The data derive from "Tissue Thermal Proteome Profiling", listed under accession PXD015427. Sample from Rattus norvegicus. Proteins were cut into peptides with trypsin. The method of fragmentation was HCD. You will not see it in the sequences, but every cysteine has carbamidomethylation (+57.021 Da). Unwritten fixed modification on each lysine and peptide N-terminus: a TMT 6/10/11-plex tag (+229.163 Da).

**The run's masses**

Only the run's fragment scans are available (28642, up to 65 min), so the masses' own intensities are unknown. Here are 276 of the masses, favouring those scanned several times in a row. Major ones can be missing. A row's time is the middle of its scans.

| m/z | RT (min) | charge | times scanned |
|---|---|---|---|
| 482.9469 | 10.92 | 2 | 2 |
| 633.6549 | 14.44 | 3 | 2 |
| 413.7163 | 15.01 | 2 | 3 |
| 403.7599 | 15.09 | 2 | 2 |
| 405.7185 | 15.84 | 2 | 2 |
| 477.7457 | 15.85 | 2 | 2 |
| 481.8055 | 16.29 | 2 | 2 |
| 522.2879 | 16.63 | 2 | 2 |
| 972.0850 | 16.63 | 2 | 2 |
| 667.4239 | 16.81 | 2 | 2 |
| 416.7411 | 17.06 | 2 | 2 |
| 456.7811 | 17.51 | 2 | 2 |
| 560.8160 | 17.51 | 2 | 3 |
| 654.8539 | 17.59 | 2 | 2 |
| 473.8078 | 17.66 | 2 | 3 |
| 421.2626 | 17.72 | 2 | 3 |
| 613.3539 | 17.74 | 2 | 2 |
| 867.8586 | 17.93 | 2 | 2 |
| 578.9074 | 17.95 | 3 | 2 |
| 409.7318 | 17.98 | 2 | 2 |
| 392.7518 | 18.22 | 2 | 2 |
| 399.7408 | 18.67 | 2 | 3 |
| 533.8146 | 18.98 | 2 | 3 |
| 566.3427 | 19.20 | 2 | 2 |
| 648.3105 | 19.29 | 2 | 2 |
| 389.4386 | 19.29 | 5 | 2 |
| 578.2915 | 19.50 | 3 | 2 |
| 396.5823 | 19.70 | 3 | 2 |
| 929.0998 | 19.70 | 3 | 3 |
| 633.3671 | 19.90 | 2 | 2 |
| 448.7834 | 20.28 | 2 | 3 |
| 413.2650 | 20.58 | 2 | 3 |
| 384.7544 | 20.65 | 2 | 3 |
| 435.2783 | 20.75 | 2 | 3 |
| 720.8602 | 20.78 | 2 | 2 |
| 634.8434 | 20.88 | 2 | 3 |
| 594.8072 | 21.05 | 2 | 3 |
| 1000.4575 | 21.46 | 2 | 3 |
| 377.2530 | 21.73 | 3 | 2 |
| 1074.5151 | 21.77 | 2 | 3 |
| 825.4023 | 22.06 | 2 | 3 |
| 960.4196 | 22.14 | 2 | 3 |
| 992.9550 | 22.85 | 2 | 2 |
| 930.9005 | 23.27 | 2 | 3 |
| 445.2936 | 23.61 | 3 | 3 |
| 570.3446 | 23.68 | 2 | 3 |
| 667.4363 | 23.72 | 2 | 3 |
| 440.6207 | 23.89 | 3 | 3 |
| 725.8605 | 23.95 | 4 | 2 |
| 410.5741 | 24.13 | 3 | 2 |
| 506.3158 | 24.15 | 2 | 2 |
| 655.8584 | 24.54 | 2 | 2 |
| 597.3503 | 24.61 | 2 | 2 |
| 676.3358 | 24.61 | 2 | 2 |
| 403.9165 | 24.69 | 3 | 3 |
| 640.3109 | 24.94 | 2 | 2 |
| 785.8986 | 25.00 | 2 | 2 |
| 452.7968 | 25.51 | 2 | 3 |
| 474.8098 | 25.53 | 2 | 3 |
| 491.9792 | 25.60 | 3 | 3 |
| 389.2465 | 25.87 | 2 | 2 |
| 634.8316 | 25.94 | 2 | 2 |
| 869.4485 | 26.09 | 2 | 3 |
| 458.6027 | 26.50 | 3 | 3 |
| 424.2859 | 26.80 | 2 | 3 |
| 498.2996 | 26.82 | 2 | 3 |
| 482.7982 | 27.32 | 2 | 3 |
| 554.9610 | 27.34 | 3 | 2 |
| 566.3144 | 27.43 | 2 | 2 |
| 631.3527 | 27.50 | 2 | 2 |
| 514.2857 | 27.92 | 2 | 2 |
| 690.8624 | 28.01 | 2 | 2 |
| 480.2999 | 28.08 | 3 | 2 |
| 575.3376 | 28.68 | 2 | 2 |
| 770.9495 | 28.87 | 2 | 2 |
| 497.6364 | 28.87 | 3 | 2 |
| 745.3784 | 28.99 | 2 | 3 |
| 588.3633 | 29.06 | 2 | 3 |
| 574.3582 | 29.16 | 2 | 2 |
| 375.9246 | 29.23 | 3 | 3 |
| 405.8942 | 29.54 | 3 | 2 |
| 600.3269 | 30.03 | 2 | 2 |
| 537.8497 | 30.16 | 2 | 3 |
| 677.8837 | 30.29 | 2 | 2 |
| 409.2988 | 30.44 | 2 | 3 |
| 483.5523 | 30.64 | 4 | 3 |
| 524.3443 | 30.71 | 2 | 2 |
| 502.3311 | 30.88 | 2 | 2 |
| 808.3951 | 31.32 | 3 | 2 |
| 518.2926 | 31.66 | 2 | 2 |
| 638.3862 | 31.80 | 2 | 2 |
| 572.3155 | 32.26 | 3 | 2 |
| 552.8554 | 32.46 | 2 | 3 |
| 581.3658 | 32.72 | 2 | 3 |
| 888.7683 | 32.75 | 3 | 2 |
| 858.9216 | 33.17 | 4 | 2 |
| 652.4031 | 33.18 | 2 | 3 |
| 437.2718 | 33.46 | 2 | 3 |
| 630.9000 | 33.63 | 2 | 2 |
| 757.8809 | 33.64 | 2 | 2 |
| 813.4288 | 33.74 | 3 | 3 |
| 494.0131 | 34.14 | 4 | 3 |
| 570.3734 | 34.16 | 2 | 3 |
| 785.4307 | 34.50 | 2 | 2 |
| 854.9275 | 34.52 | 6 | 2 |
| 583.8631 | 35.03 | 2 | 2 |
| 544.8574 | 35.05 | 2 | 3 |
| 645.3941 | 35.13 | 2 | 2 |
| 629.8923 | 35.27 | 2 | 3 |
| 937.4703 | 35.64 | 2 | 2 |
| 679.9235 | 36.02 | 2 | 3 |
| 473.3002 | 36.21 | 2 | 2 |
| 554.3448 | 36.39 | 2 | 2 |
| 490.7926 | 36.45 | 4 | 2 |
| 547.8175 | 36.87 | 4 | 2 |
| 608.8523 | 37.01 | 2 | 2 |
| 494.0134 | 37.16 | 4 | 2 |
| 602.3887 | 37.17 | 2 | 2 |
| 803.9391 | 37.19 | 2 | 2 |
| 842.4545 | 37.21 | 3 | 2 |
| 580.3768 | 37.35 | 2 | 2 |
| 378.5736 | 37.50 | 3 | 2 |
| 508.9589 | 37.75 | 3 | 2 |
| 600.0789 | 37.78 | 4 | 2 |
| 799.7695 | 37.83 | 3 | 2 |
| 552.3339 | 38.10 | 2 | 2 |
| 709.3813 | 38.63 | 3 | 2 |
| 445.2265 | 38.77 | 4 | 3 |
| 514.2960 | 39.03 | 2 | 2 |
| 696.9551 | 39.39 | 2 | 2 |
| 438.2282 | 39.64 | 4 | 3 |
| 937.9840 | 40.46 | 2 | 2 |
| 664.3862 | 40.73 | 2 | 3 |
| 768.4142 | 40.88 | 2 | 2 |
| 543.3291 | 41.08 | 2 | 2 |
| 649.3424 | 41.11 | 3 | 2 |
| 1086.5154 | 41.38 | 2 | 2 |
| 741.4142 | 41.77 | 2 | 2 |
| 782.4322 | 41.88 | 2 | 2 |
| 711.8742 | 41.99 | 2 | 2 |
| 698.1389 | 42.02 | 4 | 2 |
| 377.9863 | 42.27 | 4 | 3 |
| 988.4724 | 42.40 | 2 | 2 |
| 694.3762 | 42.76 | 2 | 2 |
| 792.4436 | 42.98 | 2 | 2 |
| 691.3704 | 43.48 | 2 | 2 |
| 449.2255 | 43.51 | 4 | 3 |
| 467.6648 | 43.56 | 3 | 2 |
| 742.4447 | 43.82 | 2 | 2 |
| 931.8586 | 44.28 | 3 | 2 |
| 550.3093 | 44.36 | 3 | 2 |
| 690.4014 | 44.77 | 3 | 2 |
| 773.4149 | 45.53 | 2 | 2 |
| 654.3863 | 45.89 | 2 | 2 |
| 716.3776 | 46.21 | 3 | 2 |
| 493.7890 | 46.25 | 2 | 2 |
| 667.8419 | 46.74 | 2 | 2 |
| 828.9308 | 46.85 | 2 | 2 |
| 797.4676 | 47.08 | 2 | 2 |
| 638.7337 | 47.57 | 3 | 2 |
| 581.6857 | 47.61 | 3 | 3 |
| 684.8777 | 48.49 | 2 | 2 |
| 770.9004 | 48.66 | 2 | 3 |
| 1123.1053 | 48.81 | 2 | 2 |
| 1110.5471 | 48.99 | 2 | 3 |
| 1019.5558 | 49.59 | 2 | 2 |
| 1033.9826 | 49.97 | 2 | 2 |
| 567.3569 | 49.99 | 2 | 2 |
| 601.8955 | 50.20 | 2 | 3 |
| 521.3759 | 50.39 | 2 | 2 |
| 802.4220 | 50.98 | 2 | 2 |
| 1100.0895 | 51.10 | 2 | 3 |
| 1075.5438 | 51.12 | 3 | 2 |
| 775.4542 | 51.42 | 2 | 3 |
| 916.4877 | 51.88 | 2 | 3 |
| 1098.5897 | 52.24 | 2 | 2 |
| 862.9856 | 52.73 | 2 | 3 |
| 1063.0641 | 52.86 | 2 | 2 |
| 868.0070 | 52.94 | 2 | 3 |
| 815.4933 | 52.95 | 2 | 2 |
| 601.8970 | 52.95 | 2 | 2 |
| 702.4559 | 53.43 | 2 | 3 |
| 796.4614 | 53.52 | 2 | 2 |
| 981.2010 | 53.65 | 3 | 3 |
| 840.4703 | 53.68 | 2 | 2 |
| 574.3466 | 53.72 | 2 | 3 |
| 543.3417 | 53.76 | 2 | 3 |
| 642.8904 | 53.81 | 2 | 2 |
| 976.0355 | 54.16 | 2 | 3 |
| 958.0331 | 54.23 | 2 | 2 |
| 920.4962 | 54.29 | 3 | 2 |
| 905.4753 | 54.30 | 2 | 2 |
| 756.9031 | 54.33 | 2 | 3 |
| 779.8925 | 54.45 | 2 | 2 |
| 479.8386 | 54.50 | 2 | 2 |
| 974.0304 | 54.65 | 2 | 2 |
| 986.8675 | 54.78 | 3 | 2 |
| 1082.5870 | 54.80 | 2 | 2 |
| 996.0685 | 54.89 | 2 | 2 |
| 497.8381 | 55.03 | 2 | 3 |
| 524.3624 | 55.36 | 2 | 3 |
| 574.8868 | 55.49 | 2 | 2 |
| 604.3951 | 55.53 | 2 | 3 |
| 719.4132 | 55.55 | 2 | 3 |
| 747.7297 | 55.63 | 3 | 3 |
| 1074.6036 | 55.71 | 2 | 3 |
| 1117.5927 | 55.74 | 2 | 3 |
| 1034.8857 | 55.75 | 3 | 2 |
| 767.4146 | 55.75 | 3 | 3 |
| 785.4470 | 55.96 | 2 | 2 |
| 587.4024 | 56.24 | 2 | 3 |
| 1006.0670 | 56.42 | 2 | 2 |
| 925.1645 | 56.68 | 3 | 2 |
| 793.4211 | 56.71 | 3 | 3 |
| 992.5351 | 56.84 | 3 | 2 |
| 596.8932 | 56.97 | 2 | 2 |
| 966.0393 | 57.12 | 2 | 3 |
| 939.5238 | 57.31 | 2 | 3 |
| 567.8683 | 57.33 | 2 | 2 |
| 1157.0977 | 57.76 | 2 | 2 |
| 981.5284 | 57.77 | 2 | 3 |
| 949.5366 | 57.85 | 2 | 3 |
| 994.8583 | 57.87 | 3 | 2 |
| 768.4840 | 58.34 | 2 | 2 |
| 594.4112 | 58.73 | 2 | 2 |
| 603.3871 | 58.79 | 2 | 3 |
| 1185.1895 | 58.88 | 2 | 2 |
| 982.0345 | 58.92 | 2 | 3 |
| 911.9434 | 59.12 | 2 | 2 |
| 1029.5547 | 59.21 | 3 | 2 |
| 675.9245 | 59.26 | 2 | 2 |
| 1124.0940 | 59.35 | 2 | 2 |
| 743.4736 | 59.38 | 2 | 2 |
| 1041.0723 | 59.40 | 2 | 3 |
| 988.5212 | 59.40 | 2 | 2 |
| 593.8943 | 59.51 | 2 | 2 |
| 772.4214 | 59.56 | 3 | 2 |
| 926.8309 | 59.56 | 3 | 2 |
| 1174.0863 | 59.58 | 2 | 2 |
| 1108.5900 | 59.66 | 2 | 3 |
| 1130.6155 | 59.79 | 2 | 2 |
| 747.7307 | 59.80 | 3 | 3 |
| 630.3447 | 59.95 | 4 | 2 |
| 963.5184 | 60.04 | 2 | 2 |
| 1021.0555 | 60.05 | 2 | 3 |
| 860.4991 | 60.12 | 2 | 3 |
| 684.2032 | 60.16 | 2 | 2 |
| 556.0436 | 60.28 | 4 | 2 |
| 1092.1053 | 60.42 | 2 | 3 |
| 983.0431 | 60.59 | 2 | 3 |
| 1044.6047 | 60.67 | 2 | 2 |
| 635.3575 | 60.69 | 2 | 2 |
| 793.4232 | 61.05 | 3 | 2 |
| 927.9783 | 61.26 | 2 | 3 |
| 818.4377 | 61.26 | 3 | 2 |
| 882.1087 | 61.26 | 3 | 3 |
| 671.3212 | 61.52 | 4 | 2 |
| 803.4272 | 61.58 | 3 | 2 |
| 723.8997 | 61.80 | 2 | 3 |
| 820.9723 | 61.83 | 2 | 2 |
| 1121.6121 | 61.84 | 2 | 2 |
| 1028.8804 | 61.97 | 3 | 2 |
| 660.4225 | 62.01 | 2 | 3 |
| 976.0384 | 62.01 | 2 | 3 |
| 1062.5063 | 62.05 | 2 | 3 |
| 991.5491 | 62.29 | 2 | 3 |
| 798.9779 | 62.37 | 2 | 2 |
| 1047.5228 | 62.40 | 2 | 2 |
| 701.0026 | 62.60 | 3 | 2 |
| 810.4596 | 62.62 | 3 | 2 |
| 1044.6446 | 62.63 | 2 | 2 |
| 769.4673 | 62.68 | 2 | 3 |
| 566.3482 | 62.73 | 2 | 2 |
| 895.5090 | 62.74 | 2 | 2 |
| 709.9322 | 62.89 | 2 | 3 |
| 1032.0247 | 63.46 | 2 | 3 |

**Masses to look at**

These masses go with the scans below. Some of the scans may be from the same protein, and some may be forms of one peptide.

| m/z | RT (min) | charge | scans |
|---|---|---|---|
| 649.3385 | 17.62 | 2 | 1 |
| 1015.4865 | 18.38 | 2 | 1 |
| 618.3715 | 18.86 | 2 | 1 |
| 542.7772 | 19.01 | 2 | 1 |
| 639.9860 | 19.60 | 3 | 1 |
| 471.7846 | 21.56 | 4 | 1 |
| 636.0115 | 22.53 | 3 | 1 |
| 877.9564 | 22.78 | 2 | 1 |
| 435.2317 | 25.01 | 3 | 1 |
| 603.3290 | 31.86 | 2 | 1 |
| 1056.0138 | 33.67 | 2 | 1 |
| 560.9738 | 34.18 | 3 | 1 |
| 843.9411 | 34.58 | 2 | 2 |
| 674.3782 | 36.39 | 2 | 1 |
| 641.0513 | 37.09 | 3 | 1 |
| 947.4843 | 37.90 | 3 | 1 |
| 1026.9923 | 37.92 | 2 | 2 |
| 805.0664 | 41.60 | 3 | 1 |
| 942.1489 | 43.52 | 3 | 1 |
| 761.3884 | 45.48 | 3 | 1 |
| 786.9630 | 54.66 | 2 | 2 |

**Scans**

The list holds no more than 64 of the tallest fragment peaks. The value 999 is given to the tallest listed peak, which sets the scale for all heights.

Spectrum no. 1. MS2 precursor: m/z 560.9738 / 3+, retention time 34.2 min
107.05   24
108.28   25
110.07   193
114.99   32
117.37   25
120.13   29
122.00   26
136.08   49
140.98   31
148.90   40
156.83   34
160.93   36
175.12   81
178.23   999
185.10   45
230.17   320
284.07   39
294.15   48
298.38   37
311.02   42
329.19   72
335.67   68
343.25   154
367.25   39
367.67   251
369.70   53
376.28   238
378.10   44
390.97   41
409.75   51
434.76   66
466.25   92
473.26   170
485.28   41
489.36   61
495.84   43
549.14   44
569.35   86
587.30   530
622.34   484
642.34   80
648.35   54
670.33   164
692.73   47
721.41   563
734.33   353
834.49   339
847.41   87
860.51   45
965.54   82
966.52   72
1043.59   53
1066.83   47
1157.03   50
What each peak is: 175.12 y1 +R; 329.19 y3 +GP; 466.25 y4 +H; 622.34 y6 +GV; 721.41 y7 +V; 834.49 y8 +L; 473.26 b3 +AGN[+0.9840]; 587.30 b4 +N; 734.33 b5 +M[+15.9949]; 847.41 b6 +L; 670.33 b5-CH4SO; 294.15 internal GVH; 110.07 immonium H; 230.17 whole tag
Interpretation: AGN[+0.9840]NM[+15.9949]LLVGVHGPR
Match confidence: probable

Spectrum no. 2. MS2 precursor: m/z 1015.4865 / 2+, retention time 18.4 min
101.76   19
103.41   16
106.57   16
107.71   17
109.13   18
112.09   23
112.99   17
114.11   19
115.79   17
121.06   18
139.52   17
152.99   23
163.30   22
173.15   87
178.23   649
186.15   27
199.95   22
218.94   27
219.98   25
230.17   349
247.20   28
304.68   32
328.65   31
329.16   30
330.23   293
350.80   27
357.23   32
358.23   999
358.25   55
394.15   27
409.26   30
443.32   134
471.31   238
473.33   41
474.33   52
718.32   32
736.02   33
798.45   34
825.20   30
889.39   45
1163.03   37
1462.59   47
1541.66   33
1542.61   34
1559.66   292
What each peak is: 718.32 y10; 889.39 y13 +GGG; 1462.59 y22; 1559.66 y23 +P; 358.23 b1 +Q; 471.31 b2 +I; 329.16 y4-NH3; 1541.66 y23-H2O; 1542.61 y23-NH3; 330.23 a1; 443.32 a2; 112.09 immonium R-NH3; 230.17 whole tag
Interpretation: QIPGGGSGGGGSGGGGGGGGSGGGR
Match confidence: possible

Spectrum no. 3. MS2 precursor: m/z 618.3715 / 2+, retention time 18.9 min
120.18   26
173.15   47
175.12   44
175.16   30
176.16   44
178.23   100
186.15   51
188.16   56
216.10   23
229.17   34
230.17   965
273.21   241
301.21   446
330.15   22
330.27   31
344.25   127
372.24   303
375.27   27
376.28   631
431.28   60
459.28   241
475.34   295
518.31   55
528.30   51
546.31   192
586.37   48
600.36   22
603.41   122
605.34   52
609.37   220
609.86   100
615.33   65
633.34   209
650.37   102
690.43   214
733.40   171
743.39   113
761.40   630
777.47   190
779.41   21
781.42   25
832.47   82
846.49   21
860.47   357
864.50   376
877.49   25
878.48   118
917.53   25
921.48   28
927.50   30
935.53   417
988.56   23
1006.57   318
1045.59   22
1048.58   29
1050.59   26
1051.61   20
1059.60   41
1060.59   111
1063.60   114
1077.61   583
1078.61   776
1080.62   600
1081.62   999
What each peak is: 376.28 y1 +K; 475.34 y2 +V; 690.43 y4 +SQ; 777.47 y5 +S; 864.50 y6 +S; 935.53 y7 +A; 301.21 b1 +A; 372.24 b2 +A; 459.28 b3 +S; 546.31 b4 +S; 633.34 b5 +S; 761.40 b6 +Q; 860.47 b7 +V; 586.37 y3-NH3; 846.49 y6-H2O; 917.53 y7-H2O; 528.30 b4-H2O; 615.33 b5-H2O; 743.39 b6-H2O; 273.21 a1; 344.25 a2; 431.28 a3; 518.31 a4; 605.34 a5; 733.40 a6; 832.47 a7; 609.37 prec-H2O^2+; 609.86 prec-NH3^2+; 216.10 internal SQ; 230.17 whole tag
Interpretation: AASSSQVK
Match confidence: confident

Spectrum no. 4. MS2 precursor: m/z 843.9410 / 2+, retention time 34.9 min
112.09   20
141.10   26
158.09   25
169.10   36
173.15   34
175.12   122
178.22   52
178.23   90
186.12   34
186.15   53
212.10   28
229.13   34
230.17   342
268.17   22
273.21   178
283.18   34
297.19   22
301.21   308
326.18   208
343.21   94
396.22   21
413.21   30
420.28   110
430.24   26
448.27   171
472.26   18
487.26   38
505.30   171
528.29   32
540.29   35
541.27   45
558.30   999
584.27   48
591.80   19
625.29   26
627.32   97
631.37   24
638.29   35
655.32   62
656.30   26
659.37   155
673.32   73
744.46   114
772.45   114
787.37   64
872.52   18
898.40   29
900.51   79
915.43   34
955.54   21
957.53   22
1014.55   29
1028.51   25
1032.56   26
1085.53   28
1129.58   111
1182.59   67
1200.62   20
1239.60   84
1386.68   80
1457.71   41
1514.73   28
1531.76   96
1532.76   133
What each peak is: 175.12 y1 +R; 343.21 y3 +PA; 430.24 y4 +S; 487.26 y5 +G; 558.30 y6 +A; 673.32 y7 +N[+0.9840]; 787.37 y9 +GG; 915.43 y10 +Q; 1028.51 y11 +L; 1085.53 y12 +G; 1182.59 y13 +P; 591.80 y13^2+; 1239.60 y14 +G; 1386.68 y15 +F; 301.21 b1 +A; 448.27 b2 +F; 505.30 b3 +G; 659.37 b5 +PG; 772.45 b6 +L; 900.51 b7 +Q; 957.53 b8 +G; 1014.55 b9 +G; 1129.58 b10 +N[+0.9840]; 1200.62 b11 +A; 158.09 y1-NH3; 229.13 y2-NH3; 326.18 y3-NH3; 413.21 y4-NH3; 540.29 y6-H2O; 541.27 y6-NH3; 655.32 y7-H2O; 656.30 y7-NH3; 898.40 y10-NH3; 273.21 a1; 420.28 a2; 631.37 a5; 744.46 a6; 872.52 a7; 141.10 internal PA-CO; 169.10 internal PA; 212.10 internal GPG; 268.17 internal PGL; 396.22 internal PGLQ; 112.09 immonium R-NH3; 230.17 whole tag
Interpretation: AFGPGLQGGN[+0.9840]AGSPAR
Match confidence: confident

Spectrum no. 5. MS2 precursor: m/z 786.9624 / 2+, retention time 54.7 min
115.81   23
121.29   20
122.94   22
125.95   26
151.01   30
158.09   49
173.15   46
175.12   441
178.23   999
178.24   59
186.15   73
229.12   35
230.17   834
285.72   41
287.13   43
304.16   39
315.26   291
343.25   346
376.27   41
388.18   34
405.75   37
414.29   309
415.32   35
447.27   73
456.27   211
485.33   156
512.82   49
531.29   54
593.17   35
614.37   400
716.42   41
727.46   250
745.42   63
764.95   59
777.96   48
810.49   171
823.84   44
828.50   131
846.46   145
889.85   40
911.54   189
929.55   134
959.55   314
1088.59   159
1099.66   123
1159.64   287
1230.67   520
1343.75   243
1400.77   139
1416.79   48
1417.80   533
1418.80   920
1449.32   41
What each peak is: 175.12 y1 +R; 304.16 y2 +E; 531.29 y5 +GAV; 745.42 y7 +TL; 846.46 y8 +T; 959.55 y9 +L; 1088.59 y10 +E; 1159.64 y11 +A; 1230.67 y12 +A; 343.25 b1 +L; 414.29 b2 +A; 485.33 b3 +A; 614.37 b4 +E; 727.46 b5 +L; 828.50 b6 +T; 929.55 b7 +T; 1099.66 b9 +LG; 158.09 y1-NH3; 287.13 y2-NH3; 810.49 b6-H2O; 911.54 b7-H2O; 315.26 a1; 777.96 prec-H2O^2+; 229.12 internal VE; 230.17 whole tag
Interpretation: LAAELTTLGAVER
Match confidence: confident

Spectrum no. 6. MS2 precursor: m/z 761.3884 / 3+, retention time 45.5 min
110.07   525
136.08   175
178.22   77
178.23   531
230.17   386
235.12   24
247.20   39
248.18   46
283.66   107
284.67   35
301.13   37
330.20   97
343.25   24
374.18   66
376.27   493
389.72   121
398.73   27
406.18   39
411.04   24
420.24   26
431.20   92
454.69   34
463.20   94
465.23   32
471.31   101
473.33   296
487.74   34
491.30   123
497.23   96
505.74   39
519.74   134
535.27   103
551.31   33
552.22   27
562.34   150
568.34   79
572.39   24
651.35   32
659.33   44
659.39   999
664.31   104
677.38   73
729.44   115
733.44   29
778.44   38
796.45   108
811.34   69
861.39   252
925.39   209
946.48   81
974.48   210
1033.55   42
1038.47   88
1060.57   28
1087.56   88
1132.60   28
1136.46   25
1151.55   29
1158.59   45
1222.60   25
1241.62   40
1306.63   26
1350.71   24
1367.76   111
What each peak is: 376.27 y1 +K; 491.30 y2 +D; 562.34 y3 +A; 659.39 y4 +P; 330.20 y4^2+; 796.45 y5 +H; 398.73 y5^2+; 1060.57 y7 +TY; 420.24 b1 +W[+3.9949]; 535.27 b2 +D; 664.31 b3 +E; 811.34 b4 +M[+15.9949]; 925.39 b5 +N; 1038.47 b6 +I; 1151.55 b7 +L; 1222.60 b8 +A; 778.44 y5-H2O; 389.72 y5-H2O^2+; 861.39 b5-CH4SO; 974.48 b6-CH4SO; 1087.56 b7-CH4SO; 1158.59 b8-CH4SO; 1306.63 b9-NH3; 235.12 internal HP; 301.13 internal YH; 110.07 immonium H; 136.08 immonium Y; 230.17 whole tag
Interpretation: W[+3.9949]DEM[+15.9949]NILATYHPADK
Match confidence: probable

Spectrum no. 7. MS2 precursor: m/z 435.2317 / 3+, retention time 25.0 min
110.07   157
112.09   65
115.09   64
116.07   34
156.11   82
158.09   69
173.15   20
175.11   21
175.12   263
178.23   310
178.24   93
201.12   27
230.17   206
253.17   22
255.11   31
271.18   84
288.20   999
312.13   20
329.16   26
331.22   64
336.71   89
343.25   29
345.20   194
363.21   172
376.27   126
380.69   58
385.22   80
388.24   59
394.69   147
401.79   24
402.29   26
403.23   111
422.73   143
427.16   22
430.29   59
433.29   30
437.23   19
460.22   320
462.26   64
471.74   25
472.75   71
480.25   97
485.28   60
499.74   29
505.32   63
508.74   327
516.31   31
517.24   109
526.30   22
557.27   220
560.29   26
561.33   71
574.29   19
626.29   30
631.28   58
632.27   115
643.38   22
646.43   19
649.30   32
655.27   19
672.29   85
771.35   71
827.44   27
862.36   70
What each peak is: 175.12 y1 +R; 288.20 y2 +L; 403.23 y3 +D; 516.31 y4 +I; 336.71 y5^2+ +R; 422.73 y7^2+ +GD; 480.25 y8^2+ +N[+0.9840]; 345.20 b1 +D; 460.22 b2 +N[+0.9840]; 517.24 b3 +G; 632.27 b4 +D; 394.69 b5^2+ +R; 508.74 b7^2+ +ID; 158.09 y1-NH3; 271.18 y2-NH3; 385.22 y3-H2O; 827.44 y7-NH3; 471.74 y8-NH3^2+; 771.35 b5-NH3; 499.74 b7-H2O^2+; 329.16 internal GDR; 112.09 immonium R-NH3; 230.17 whole tag
Interpretation: DN[+0.9840]GDRIDLR
Match confidence: confident

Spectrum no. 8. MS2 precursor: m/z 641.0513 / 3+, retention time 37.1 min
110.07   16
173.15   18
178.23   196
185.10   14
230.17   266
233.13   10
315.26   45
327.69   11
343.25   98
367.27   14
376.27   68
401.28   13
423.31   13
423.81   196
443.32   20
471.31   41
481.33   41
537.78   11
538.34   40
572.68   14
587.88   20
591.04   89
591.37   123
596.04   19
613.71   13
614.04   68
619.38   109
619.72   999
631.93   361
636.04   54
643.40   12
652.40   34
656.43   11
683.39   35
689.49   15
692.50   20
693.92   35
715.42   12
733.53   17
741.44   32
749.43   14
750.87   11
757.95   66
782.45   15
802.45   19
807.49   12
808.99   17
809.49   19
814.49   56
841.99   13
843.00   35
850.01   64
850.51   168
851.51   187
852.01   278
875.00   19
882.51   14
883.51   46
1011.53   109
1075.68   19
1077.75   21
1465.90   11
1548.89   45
What each peak is: 376.27 y1 +K; 733.53 y2 +K; 367.27 y2^2+; 423.81 y3^2+ +I; 481.33 y4^2+ +D; 1075.68 y5 +N; 538.34 y5^2+; 587.88 y6^2+ +V; 652.40 y7^2+ +E; 343.25 b1 +L; 471.31 b2 +Q; 643.40 y7-H2O^2+; 683.39 b4-CH4SO; 1011.53 b7-CH4SO; 315.26 a1; 443.32 a2; 619.72 prec-CH4SO^3+; 230.17 whole tag
Interpretation: LQM[+15.9949]EVNDIKK
Match confidence: probable

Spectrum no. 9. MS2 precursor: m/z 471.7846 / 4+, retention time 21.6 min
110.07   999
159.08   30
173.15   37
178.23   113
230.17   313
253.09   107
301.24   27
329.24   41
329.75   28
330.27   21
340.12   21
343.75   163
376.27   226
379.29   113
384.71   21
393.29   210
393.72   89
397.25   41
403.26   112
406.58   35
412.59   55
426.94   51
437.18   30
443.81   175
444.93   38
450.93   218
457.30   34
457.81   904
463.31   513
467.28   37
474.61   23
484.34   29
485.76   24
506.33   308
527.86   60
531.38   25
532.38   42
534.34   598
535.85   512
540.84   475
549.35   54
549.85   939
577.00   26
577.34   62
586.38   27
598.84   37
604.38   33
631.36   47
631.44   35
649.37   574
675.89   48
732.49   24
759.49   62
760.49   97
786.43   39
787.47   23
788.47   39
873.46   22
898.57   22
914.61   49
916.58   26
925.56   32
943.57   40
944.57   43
What each peak is: 376.27 y1 +K; 463.31 y2 +S; 534.34 y3 +A; 649.37 y4 +D; 786.43 y5 +H; 393.72 y5^2+; 873.46 y6 +S; 485.76 y7^2+ +P; 329.24 b1 +V; 343.75 b2^2+ +K; 393.29 b3^2+ +V; 914.61 b4 +E; 457.81 b4^2+; 506.33 b5^2+ +P; 549.85 b6^2+ +S; 412.59 b7^3+ +H; 675.89 b8^2+ +D; 450.93 b8^3+; 474.61 b9^3+ +A; 631.36 y4-H2O; 384.71 y5-H2O^2+; 540.84 b6-H2O^2+; 301.24 a1; 467.28 prec-H2O^4+; 159.08 internal AS; 253.09 internal HD; 340.12 internal SHD; 437.18 internal PSHD; 586.38 internal KVE; 110.07 immonium H; 230.17 whole tag
Interpretation: VKVEPSHDASK
Match confidence: confident

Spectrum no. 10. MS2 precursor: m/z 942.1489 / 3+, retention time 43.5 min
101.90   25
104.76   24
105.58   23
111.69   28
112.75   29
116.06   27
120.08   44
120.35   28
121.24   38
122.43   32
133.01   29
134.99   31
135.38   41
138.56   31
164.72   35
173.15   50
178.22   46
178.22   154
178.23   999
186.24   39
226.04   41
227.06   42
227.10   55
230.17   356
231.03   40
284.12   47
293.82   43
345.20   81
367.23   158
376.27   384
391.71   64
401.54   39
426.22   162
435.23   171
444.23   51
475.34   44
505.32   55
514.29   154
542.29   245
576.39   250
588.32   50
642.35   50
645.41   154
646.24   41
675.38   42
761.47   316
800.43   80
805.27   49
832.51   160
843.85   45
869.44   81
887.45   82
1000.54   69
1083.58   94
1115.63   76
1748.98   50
What each peak is: 376.27 y1 +K; 475.34 y2 +V; 576.39 y3 +T; 761.47 y5 +GQ; 832.51 y6 +A; 1115.63 y9 +GPE; 367.23 b1 +H; 514.29 b2 +F; 642.35 b3 +Q; 800.43 b5 +GT; 887.45 b6 +S; 444.23 b6^2+; 1000.54 b7 +I; 391.71 b5-H2O^2+; 869.44 b6-H2O; 435.23 b6-H2O^2+; 1083.58 b8-H2O; 542.29 b8-H2O^2+; 227.10 internal PE; 284.12 internal GPE; 120.08 immonium F; 230.17 whole tag
Interpretation: HFQGTSITFSMQDGPEAGQTVK
Match confidence: confident

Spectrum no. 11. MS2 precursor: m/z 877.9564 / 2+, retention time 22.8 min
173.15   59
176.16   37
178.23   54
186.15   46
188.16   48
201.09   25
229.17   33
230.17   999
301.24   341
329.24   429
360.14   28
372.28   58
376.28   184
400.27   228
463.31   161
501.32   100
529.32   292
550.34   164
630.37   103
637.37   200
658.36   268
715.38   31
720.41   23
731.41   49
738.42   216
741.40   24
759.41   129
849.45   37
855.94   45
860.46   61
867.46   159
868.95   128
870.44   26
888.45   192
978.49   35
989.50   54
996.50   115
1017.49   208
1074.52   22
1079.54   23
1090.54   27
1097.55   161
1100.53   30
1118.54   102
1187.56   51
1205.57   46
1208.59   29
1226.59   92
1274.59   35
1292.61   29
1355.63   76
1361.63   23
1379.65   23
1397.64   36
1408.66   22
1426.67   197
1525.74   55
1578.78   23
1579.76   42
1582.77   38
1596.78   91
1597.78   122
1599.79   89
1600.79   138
What each peak is: 376.28 y1 +K; 463.31 y2 +S; 550.34 y3 +S; 637.37 y4 +S; 738.42 y5 +T; 867.46 y6 +E; 996.50 y7 +E; 1097.55 y8 +T; 1226.59 y9 +E; 1355.63 y10 +E; 1426.67 y11 +A; 329.24 b1 +V; 400.27 b2 +A; 529.32 b3 +E; 658.36 b4 +E; 759.41 b5 +T; 888.45 b6 +E; 1017.49 b7 +E; 1118.54 b8 +T; 1205.57 b9 +S; 1292.61 b10 +S; 1379.65 b11 +S; 720.41 y5-H2O; 849.45 y6-H2O; 978.49 y7-H2O; 1079.54 y8-H2O; 1208.59 y9-H2O; 1408.66 y11-H2O; 741.40 b5-H2O; 870.44 b6-H2O; 1100.53 b8-H2O; 1187.56 b9-H2O; 1274.59 b10-H2O; 1361.63 b11-H2O; 301.24 a1; 372.28 a2; 501.32 a3; 630.37 a4; 731.41 a5; 860.46 a6; 989.50 a7; 1090.54 a8; 868.95 prec-H2O^2+; 201.09 internal AE; 360.14 internal EET; 230.17 whole tag
Interpretation: VAEETEETSSSK
Match confidence: confident

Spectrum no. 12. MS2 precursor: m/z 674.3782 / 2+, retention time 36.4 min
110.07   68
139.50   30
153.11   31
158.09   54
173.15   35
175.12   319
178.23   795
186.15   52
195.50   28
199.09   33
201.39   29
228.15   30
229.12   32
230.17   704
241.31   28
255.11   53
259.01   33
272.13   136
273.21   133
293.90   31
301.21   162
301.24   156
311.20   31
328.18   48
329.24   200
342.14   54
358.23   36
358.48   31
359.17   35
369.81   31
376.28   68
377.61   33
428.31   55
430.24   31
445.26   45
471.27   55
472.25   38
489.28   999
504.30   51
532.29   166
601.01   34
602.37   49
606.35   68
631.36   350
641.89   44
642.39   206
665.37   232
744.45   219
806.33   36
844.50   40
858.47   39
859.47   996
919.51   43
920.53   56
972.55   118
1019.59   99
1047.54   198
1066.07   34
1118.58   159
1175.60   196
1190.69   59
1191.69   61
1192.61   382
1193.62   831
What each peak is: 175.12 y1 +R; 489.28 y4 +LSN; 1047.54 y10; 301.21 b1 +A; 358.23 b2 +G; 445.26 b3 +S; 532.29 b4 +S; 631.36 b5 +V; 744.45 b6 +L; 859.47 b7 +D; 972.55 b8 +L; 158.09 y1-NH3; 272.13 y2-NH3; 359.17 y3-NH3; 471.27 y4-H2O; 472.25 y4-NH3; 273.21 a1; 504.30 a4; 665.37 prec-H2O^2+; 229.12 internal LD; 328.18 internal VLD; 230.17 whole tag
Interpretation: AGSSVLDLSNR
Match confidence: confident

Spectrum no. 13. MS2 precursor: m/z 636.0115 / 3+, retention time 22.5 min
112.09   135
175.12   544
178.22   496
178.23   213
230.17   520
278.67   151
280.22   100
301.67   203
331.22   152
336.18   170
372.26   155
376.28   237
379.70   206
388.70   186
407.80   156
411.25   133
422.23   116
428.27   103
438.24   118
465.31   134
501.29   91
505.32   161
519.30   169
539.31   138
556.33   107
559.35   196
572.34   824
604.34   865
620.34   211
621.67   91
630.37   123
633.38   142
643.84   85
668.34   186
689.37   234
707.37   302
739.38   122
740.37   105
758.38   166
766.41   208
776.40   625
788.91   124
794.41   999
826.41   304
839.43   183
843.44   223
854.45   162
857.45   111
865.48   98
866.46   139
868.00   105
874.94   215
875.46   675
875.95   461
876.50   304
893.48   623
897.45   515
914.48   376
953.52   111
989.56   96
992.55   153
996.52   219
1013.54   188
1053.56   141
What each peak is: 175.12 y1 +R; 428.27 y3 +PR; 556.33 y4 +Q; 278.67 y4^2+; 843.44 y7 +SAE; 422.23 y7^2+; 914.48 y8 +A; 1013.54 y9 +V; 643.84 y12^2+ +SSV; 331.22 b1 +T; 519.30 b3 +ST; 620.34 b4 +T; 707.37 b5 +S; 794.41 b6 +S; 893.48 b7 +V; 992.55 b8 +V; 866.46 b15^2+; 411.25 y3-NH3; 539.31 y4-NH3; 668.34 y5-NH3; 739.38 y6-NH3; 826.41 y7-NH3; 897.45 y8-NH3; 996.52 y9-NH3; 501.29 b3-H2O; 689.37 b5-H2O; 776.40 b6-H2O; 857.45 b15-H2O^2+; 766.41 a6; 865.48 a7; 953.52 prec^2+; 112.09 immonium R-NH3; 230.17 whole tag
Interpretation: TSTTSSVVASAEQPRR
Match confidence: confident

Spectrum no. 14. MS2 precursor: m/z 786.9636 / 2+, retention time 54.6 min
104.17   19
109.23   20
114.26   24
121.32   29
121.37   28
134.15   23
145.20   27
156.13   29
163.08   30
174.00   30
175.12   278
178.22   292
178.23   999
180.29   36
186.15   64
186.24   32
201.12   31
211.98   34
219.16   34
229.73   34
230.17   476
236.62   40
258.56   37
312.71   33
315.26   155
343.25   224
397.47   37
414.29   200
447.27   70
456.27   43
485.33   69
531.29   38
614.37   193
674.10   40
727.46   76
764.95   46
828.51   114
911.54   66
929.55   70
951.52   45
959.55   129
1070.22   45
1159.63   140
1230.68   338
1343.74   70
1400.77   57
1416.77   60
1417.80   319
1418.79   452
The same precursor as scan 5 and at about the same time. Recurring here: that scan's b5, b6, b7, y1, y5, y9, y11 and y12.
What each peak is: 175.12 y1 +R; 531.29 y5; 959.55 y9; 1159.63 y11 +AE; 1230.68 y12 +A; 343.25 b1 +L; 414.29 b2 +A; 485.33 b3 +A; 614.37 b4 +E; 727.46 b5 +L; 828.51 b6 +T; 929.55 b7 +T; 911.54 b7-H2O; 315.26 a1; 230.17 whole tag
Interpretation: LAAELTTLGAVER
Match confidence: confident

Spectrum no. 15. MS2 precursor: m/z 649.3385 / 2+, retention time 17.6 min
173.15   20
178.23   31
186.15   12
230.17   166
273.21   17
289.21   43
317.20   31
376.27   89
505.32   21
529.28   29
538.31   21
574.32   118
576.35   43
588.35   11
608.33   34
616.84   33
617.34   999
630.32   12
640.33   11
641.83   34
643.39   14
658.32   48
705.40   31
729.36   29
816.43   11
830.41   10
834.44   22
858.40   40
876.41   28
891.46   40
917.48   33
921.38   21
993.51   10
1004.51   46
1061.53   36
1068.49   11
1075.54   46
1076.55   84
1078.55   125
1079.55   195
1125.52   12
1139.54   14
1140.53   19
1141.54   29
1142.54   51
What each peak is: 376.27 y1 +K; 505.32 y2 +E; 576.35 y3 +A; 705.40 y4 +E; 834.44 y5 +E; 317.20 b1 +S; 816.43 y5-H2O; 917.48 y6-CH4SO; 529.28 b3-CH4SO; 658.32 b4-CH4SO; 729.36 b5-CH4SO; 858.40 b6-CH4SO; 289.21 a1; 617.34 prec-CH4SO^2+; 640.33 prec-H2O^2+; 230.17 whole tag
Interpretation: SM[+15.9949]EEAEK
Match confidence: probable

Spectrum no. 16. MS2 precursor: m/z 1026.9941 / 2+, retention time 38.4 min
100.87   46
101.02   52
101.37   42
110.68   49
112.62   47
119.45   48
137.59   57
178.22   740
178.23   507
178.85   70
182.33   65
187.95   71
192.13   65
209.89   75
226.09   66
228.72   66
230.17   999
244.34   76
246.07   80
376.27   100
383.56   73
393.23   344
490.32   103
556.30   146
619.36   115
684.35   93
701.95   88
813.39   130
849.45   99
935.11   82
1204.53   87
What each peak is: 376.27 y1 +K; 490.32 y2 +N; 619.36 y3 +E; 849.45 y5 +TE; 393.23 b1 +Y; 556.30 b2 +Y; 684.35 b3 +Q; 813.39 b4 +E; 1204.53 b7 +FED; 230.17 whole tag
Interpretation: YYQEFEDTEENK
Match confidence: confident

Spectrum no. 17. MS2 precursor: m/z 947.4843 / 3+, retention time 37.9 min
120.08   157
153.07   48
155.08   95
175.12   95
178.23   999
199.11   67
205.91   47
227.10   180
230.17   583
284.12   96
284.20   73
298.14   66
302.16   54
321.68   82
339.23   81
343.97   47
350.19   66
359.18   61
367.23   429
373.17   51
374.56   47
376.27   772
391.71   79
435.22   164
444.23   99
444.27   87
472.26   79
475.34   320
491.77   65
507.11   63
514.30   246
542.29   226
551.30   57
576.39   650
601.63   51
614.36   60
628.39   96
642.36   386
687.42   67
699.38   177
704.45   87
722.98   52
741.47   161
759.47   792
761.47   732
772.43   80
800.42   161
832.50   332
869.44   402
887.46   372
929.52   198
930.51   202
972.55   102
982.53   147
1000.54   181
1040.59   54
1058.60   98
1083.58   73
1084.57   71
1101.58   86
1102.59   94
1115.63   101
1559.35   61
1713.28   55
Compared with scan 10, this peptide measures about 16.01 Da heavier. The peaks in common include scan 10's b6^2+, b7, y1, y2, y3, y5, y6 and y9.
What each peak is: 376.27 y1 +K; 475.34 y2 +V; 576.39 y3 +T; 704.45 y4 +Q; 761.47 y5 +G; 832.50 y6 +A; 1058.60 y8 +PE; 1115.63 y9 +G; 367.23 b1 +H; 514.30 b2 +F; 642.36 b3 +Q; 321.68 b3^2+; 699.38 b4 +G; 350.19 b4^2+; 800.42 b5 +T; 887.46 b6 +S; 444.23 b6^2+; 1000.54 b7 +I; 1101.58 b8 +T; 551.30 b8^2+; 687.42 y4-NH3; 1040.59 y8-H2O; 391.71 b5-H2O^2+; 869.44 b6-H2O; 435.22 b6-H2O^2+; 982.53 b7-H2O; 491.77 b7-H2O^2+; 1083.58 b8-H2O; 1084.57 b8-NH3; 542.29 b8-H2O^2+; 339.23 a1; 614.36 a3; 772.43 a5; 972.55 a7; 155.08 internal GP; 199.11 internal PE-CO; 227.10 internal PE; 284.12 internal GPE; 298.14 internal PEA; 120.08 immonium F; 230.17 whole tag
Interpretation: HFQGTSITFSM[+15.9949]QDGPEAGQTVK
Match confidence: confident

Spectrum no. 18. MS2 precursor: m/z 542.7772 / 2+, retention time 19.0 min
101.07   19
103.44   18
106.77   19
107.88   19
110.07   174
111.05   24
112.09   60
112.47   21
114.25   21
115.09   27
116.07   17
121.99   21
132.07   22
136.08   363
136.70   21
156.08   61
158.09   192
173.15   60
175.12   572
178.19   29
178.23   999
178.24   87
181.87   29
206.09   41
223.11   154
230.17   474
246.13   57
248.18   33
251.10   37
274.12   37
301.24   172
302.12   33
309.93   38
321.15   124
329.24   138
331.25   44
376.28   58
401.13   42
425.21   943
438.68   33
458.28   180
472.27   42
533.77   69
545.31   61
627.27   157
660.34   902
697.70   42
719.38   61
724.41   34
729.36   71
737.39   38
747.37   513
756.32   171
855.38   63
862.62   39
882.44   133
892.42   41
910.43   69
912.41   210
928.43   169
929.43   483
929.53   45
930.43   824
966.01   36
What each peak is: 175.12 y1 +R; 425.21 y3 +SY; 627.27 y5 +SD; 756.32 y6 +E; 329.24 b1 +V; 458.28 b2 +E; 545.31 b3 +S; 660.34 b4 +D; 747.37 b5 +S; 910.43 b6 +Y; 158.09 y1-NH3; 321.15 y2-NH3; 729.36 b5-H2O; 892.42 b6-H2O; 301.24 a1; 719.38 a5; 882.44 a6; 533.77 prec-H2O^2+; 223.11 internal SY-CO; 251.10 internal SY; 112.09 immonium R-NH3; 136.08 immonium Y; 230.17 whole tag
Interpretation: VESDSYR
Match confidence: confident

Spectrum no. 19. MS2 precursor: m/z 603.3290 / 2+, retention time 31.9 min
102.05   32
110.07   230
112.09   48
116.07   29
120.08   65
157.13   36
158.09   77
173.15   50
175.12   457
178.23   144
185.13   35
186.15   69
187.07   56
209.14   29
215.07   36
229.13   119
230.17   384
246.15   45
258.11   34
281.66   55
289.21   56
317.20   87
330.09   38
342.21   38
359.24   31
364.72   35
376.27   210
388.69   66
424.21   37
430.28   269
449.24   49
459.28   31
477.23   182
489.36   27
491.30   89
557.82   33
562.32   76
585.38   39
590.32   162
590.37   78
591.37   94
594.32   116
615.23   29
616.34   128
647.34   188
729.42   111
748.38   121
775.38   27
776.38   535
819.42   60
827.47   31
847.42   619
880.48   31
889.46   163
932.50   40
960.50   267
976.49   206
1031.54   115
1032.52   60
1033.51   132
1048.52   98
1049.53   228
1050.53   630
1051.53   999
What each peak is: 175.12 y1 +R; 246.15 y2 +A; 359.24 y3 +L; 430.28 y4 +A; 616.34 y6 +GE; 729.42 y7 +I; 889.46 y8 +C; 317.20 b1 +S; 477.23 b2 +C; 590.32 b3 +I; 647.34 b4 +G; 776.38 b5 +E; 847.42 b6 +A; 960.50 b7 +L; 1031.54 b8 +A; 158.09 y1-NH3; 229.13 y2-NH3; 342.21 y3-NH3; 289.21 a1; 449.24 a2; 562.32 a3; 748.38 a5; 819.42 a6; 932.50 a7; 594.32 prec-H2O^2+; 157.13 internal AL-CO; 185.13 internal AL; 187.07 internal GE; 258.11 internal GEA; 102.05 immonium E; 112.09 immonium R-NH3; 230.17 whole tag
Interpretation: SCIGEALAR
Match confidence: confident

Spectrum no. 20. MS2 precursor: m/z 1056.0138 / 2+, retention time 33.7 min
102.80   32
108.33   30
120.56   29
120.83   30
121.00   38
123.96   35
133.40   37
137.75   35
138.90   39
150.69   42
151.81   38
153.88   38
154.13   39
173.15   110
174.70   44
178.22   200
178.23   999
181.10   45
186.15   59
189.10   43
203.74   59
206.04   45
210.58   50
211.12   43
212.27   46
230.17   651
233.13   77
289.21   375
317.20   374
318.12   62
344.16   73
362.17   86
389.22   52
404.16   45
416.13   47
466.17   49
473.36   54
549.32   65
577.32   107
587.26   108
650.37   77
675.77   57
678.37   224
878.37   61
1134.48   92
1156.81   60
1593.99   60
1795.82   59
What each peak is: 878.37 y7; 1134.48 y10 +GQA; 317.20 b1 +S; 577.32 b3 +PY; 678.37 b4 +T; 318.12 y2-NH3; 587.26 y5-NH3; 289.21 a1; 549.32 a3; 650.37 a4; 344.16 internal PYT-H2O; 362.17 internal PYT; 230.17 whole tag
Interpretation: SPYTVTVGQACNPTACR
Match confidence: probable

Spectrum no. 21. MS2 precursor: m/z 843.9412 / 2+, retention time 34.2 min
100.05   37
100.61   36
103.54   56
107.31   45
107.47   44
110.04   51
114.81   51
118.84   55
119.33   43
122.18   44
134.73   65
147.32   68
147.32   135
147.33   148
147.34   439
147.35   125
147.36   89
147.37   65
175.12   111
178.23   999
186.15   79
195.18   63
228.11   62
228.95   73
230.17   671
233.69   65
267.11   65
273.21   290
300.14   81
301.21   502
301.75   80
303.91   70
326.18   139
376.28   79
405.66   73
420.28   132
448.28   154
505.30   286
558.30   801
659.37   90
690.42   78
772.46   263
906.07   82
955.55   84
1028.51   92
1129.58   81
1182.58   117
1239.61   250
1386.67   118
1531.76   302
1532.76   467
Same precursor as scan 4. Recurring here: scan 4's b6, b10, y1, y6, y11, y13, y14 and y15.
What each peak is: 175.12 y1 +R; 558.30 y6; 1028.51 y11; 1182.58 y13 +PG; 1239.61 y14 +G; 1386.67 y15 +F; 301.21 b1 +A; 448.28 b2 +F; 505.30 b3 +G; 659.37 b5 +PG; 772.46 b6 +L; 1129.58 b10; 326.18 y3-NH3; 273.21 a1; 420.28 a2; 230.17 whole tag
Interpretation: AFGPGLQGGN[+0.9840]AGSPAR
Match confidence: probable

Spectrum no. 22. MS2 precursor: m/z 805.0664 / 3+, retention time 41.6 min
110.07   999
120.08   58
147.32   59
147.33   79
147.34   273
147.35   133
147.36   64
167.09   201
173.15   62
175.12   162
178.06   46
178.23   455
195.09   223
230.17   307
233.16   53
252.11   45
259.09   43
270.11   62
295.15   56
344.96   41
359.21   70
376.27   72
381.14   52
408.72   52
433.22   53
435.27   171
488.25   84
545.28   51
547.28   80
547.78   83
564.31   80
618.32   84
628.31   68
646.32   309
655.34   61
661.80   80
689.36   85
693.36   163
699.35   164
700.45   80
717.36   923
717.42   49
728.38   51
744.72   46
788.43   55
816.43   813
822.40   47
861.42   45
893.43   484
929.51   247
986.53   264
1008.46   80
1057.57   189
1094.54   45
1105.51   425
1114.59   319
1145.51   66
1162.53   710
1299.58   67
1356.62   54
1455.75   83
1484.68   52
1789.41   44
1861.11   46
What each peak is: 175.12 y1 +R; 435.27 y3 +FL; 564.31 y4 +E; 693.36 y5 +E; 822.40 y6 +E; 893.43 y7 +A; 1008.46 y8 +D; 1105.51 y9 +P; 1162.53 y10 +G; 1299.58 y11 +H; 1356.62 y12 +G; 1484.68 y14 +GA; 359.21 b1 +E; 488.25 b2 +E; 545.28 b3 +G; 646.32 b4 +T; 717.36 b5 +A; 816.43 b6 +V; 929.51 b7 +L; 986.53 b8 +G; 1057.57 b9 +A; 1114.59 b10 +G; 1145.51 y10-NH3; 628.31 b4-H2O; 699.35 b5-H2O; 689.36 a5; 788.43 a6; 167.09 internal GH-CO; 195.09 internal GH; 252.11 internal GHG; 259.09 internal EE; 270.11 internal GPD; 110.07 immonium H; 120.08 immonium F; 230.17 whole tag
Interpretation: EEGTAVLGAGHGPDAEEEFLR
Match confidence: confident

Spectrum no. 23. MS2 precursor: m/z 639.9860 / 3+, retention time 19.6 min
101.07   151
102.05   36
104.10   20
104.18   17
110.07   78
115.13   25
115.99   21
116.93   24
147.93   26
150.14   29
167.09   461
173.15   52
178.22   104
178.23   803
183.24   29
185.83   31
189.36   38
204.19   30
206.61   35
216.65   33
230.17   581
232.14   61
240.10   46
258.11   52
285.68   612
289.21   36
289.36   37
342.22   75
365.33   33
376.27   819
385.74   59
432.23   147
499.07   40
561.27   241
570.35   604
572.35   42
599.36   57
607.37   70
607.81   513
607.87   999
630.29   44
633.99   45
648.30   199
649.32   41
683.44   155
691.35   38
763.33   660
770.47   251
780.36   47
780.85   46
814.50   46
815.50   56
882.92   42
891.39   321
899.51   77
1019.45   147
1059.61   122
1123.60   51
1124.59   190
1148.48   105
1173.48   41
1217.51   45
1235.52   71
What each peak is: nothing assigned
Interpretation: no confident match

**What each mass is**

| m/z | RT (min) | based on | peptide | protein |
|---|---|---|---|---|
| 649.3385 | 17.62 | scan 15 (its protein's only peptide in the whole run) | SM[+15.9949]EEAEK | Tacc3 (rests on one peptide) |
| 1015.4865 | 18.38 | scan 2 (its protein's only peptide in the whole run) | QIPGGGSGGGGSGGGGGGGGSGGGR (uncertain) | Srp68, if the peptide is right (rests on one peptide) |
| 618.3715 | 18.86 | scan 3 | AASSSQVK | Cfdp1 |
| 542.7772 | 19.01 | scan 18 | VESDSYR | Enoph1 |
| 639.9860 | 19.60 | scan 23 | unknown | - |
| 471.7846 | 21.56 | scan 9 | VKVEPSHDASK | Flna |
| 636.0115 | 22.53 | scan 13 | TSTTSSVVASAEQPRR | Ppp1r2 |
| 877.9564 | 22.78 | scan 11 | VAEETEETSSSK | Cfdp1 |
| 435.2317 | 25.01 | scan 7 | DN[+0.9840]GDRIDLR | Polr2a |
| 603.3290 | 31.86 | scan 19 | SCIGEALAR | Cyp17a1 |
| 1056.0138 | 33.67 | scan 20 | SPYTVTVGQACNPTACR | Flna |
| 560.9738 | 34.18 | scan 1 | AGN[+0.9840]NM[+15.9949]LLVGVHGPR | Flna |
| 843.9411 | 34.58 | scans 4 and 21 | AFGPGLQGGN[+0.9840]AGSPAR | Flna |
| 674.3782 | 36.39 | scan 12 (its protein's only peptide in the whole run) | AGSSVLDLSNR | Garin1a (rests on one peptide) |
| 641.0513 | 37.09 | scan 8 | LQM[+15.9949]EVNDIKK | Sh3kbp1 |
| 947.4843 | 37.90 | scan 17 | HFQGTSITFSM[+15.9949]QDGPEAGQTVK | Fhit |
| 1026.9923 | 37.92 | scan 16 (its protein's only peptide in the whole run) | YYQEFEDTEENK | Arl2bp (rests on one peptide) |
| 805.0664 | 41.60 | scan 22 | EEGTAVLGAGHGPDAEEEFLR | Fam98c |
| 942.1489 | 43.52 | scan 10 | HFQGTSITFSMQDGPEAGQTVK | Fhit |
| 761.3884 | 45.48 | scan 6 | W[+3.9949]DEM[+15.9949]NILATYHPADK | Ppp1r2 |
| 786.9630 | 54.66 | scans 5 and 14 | LAAELTTLGAVER | Fam98c |

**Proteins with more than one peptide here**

- Scans 1, 4, 9, 20 and 21: 4 peptides of Filamin A (Flna, A0A8I5ZV49). These scans cover residues 468-484, 864-874, 1072-1087 and 2585-2598 of its 2647 residues.
- Scans 3 and 11: 2 peptides of Craniofacial development protein 1 (Cfdp1, Q75UQ2). These scans cover residues 123-142 of its 295 residues.
- Scans 5, 14 and 22: 2 peptides of Family with sequence similarity 98, member C (Fam98c, F1LQ27). These scans cover residues 38-50 and 52-72 of its 344 residues.
- Scans 6 and 13: 2 peptides of Protein phosphatase inhibitor 2 (Ppp1r2, P50411). These scans cover residues 19-34 and 47-61 of its 205 residues.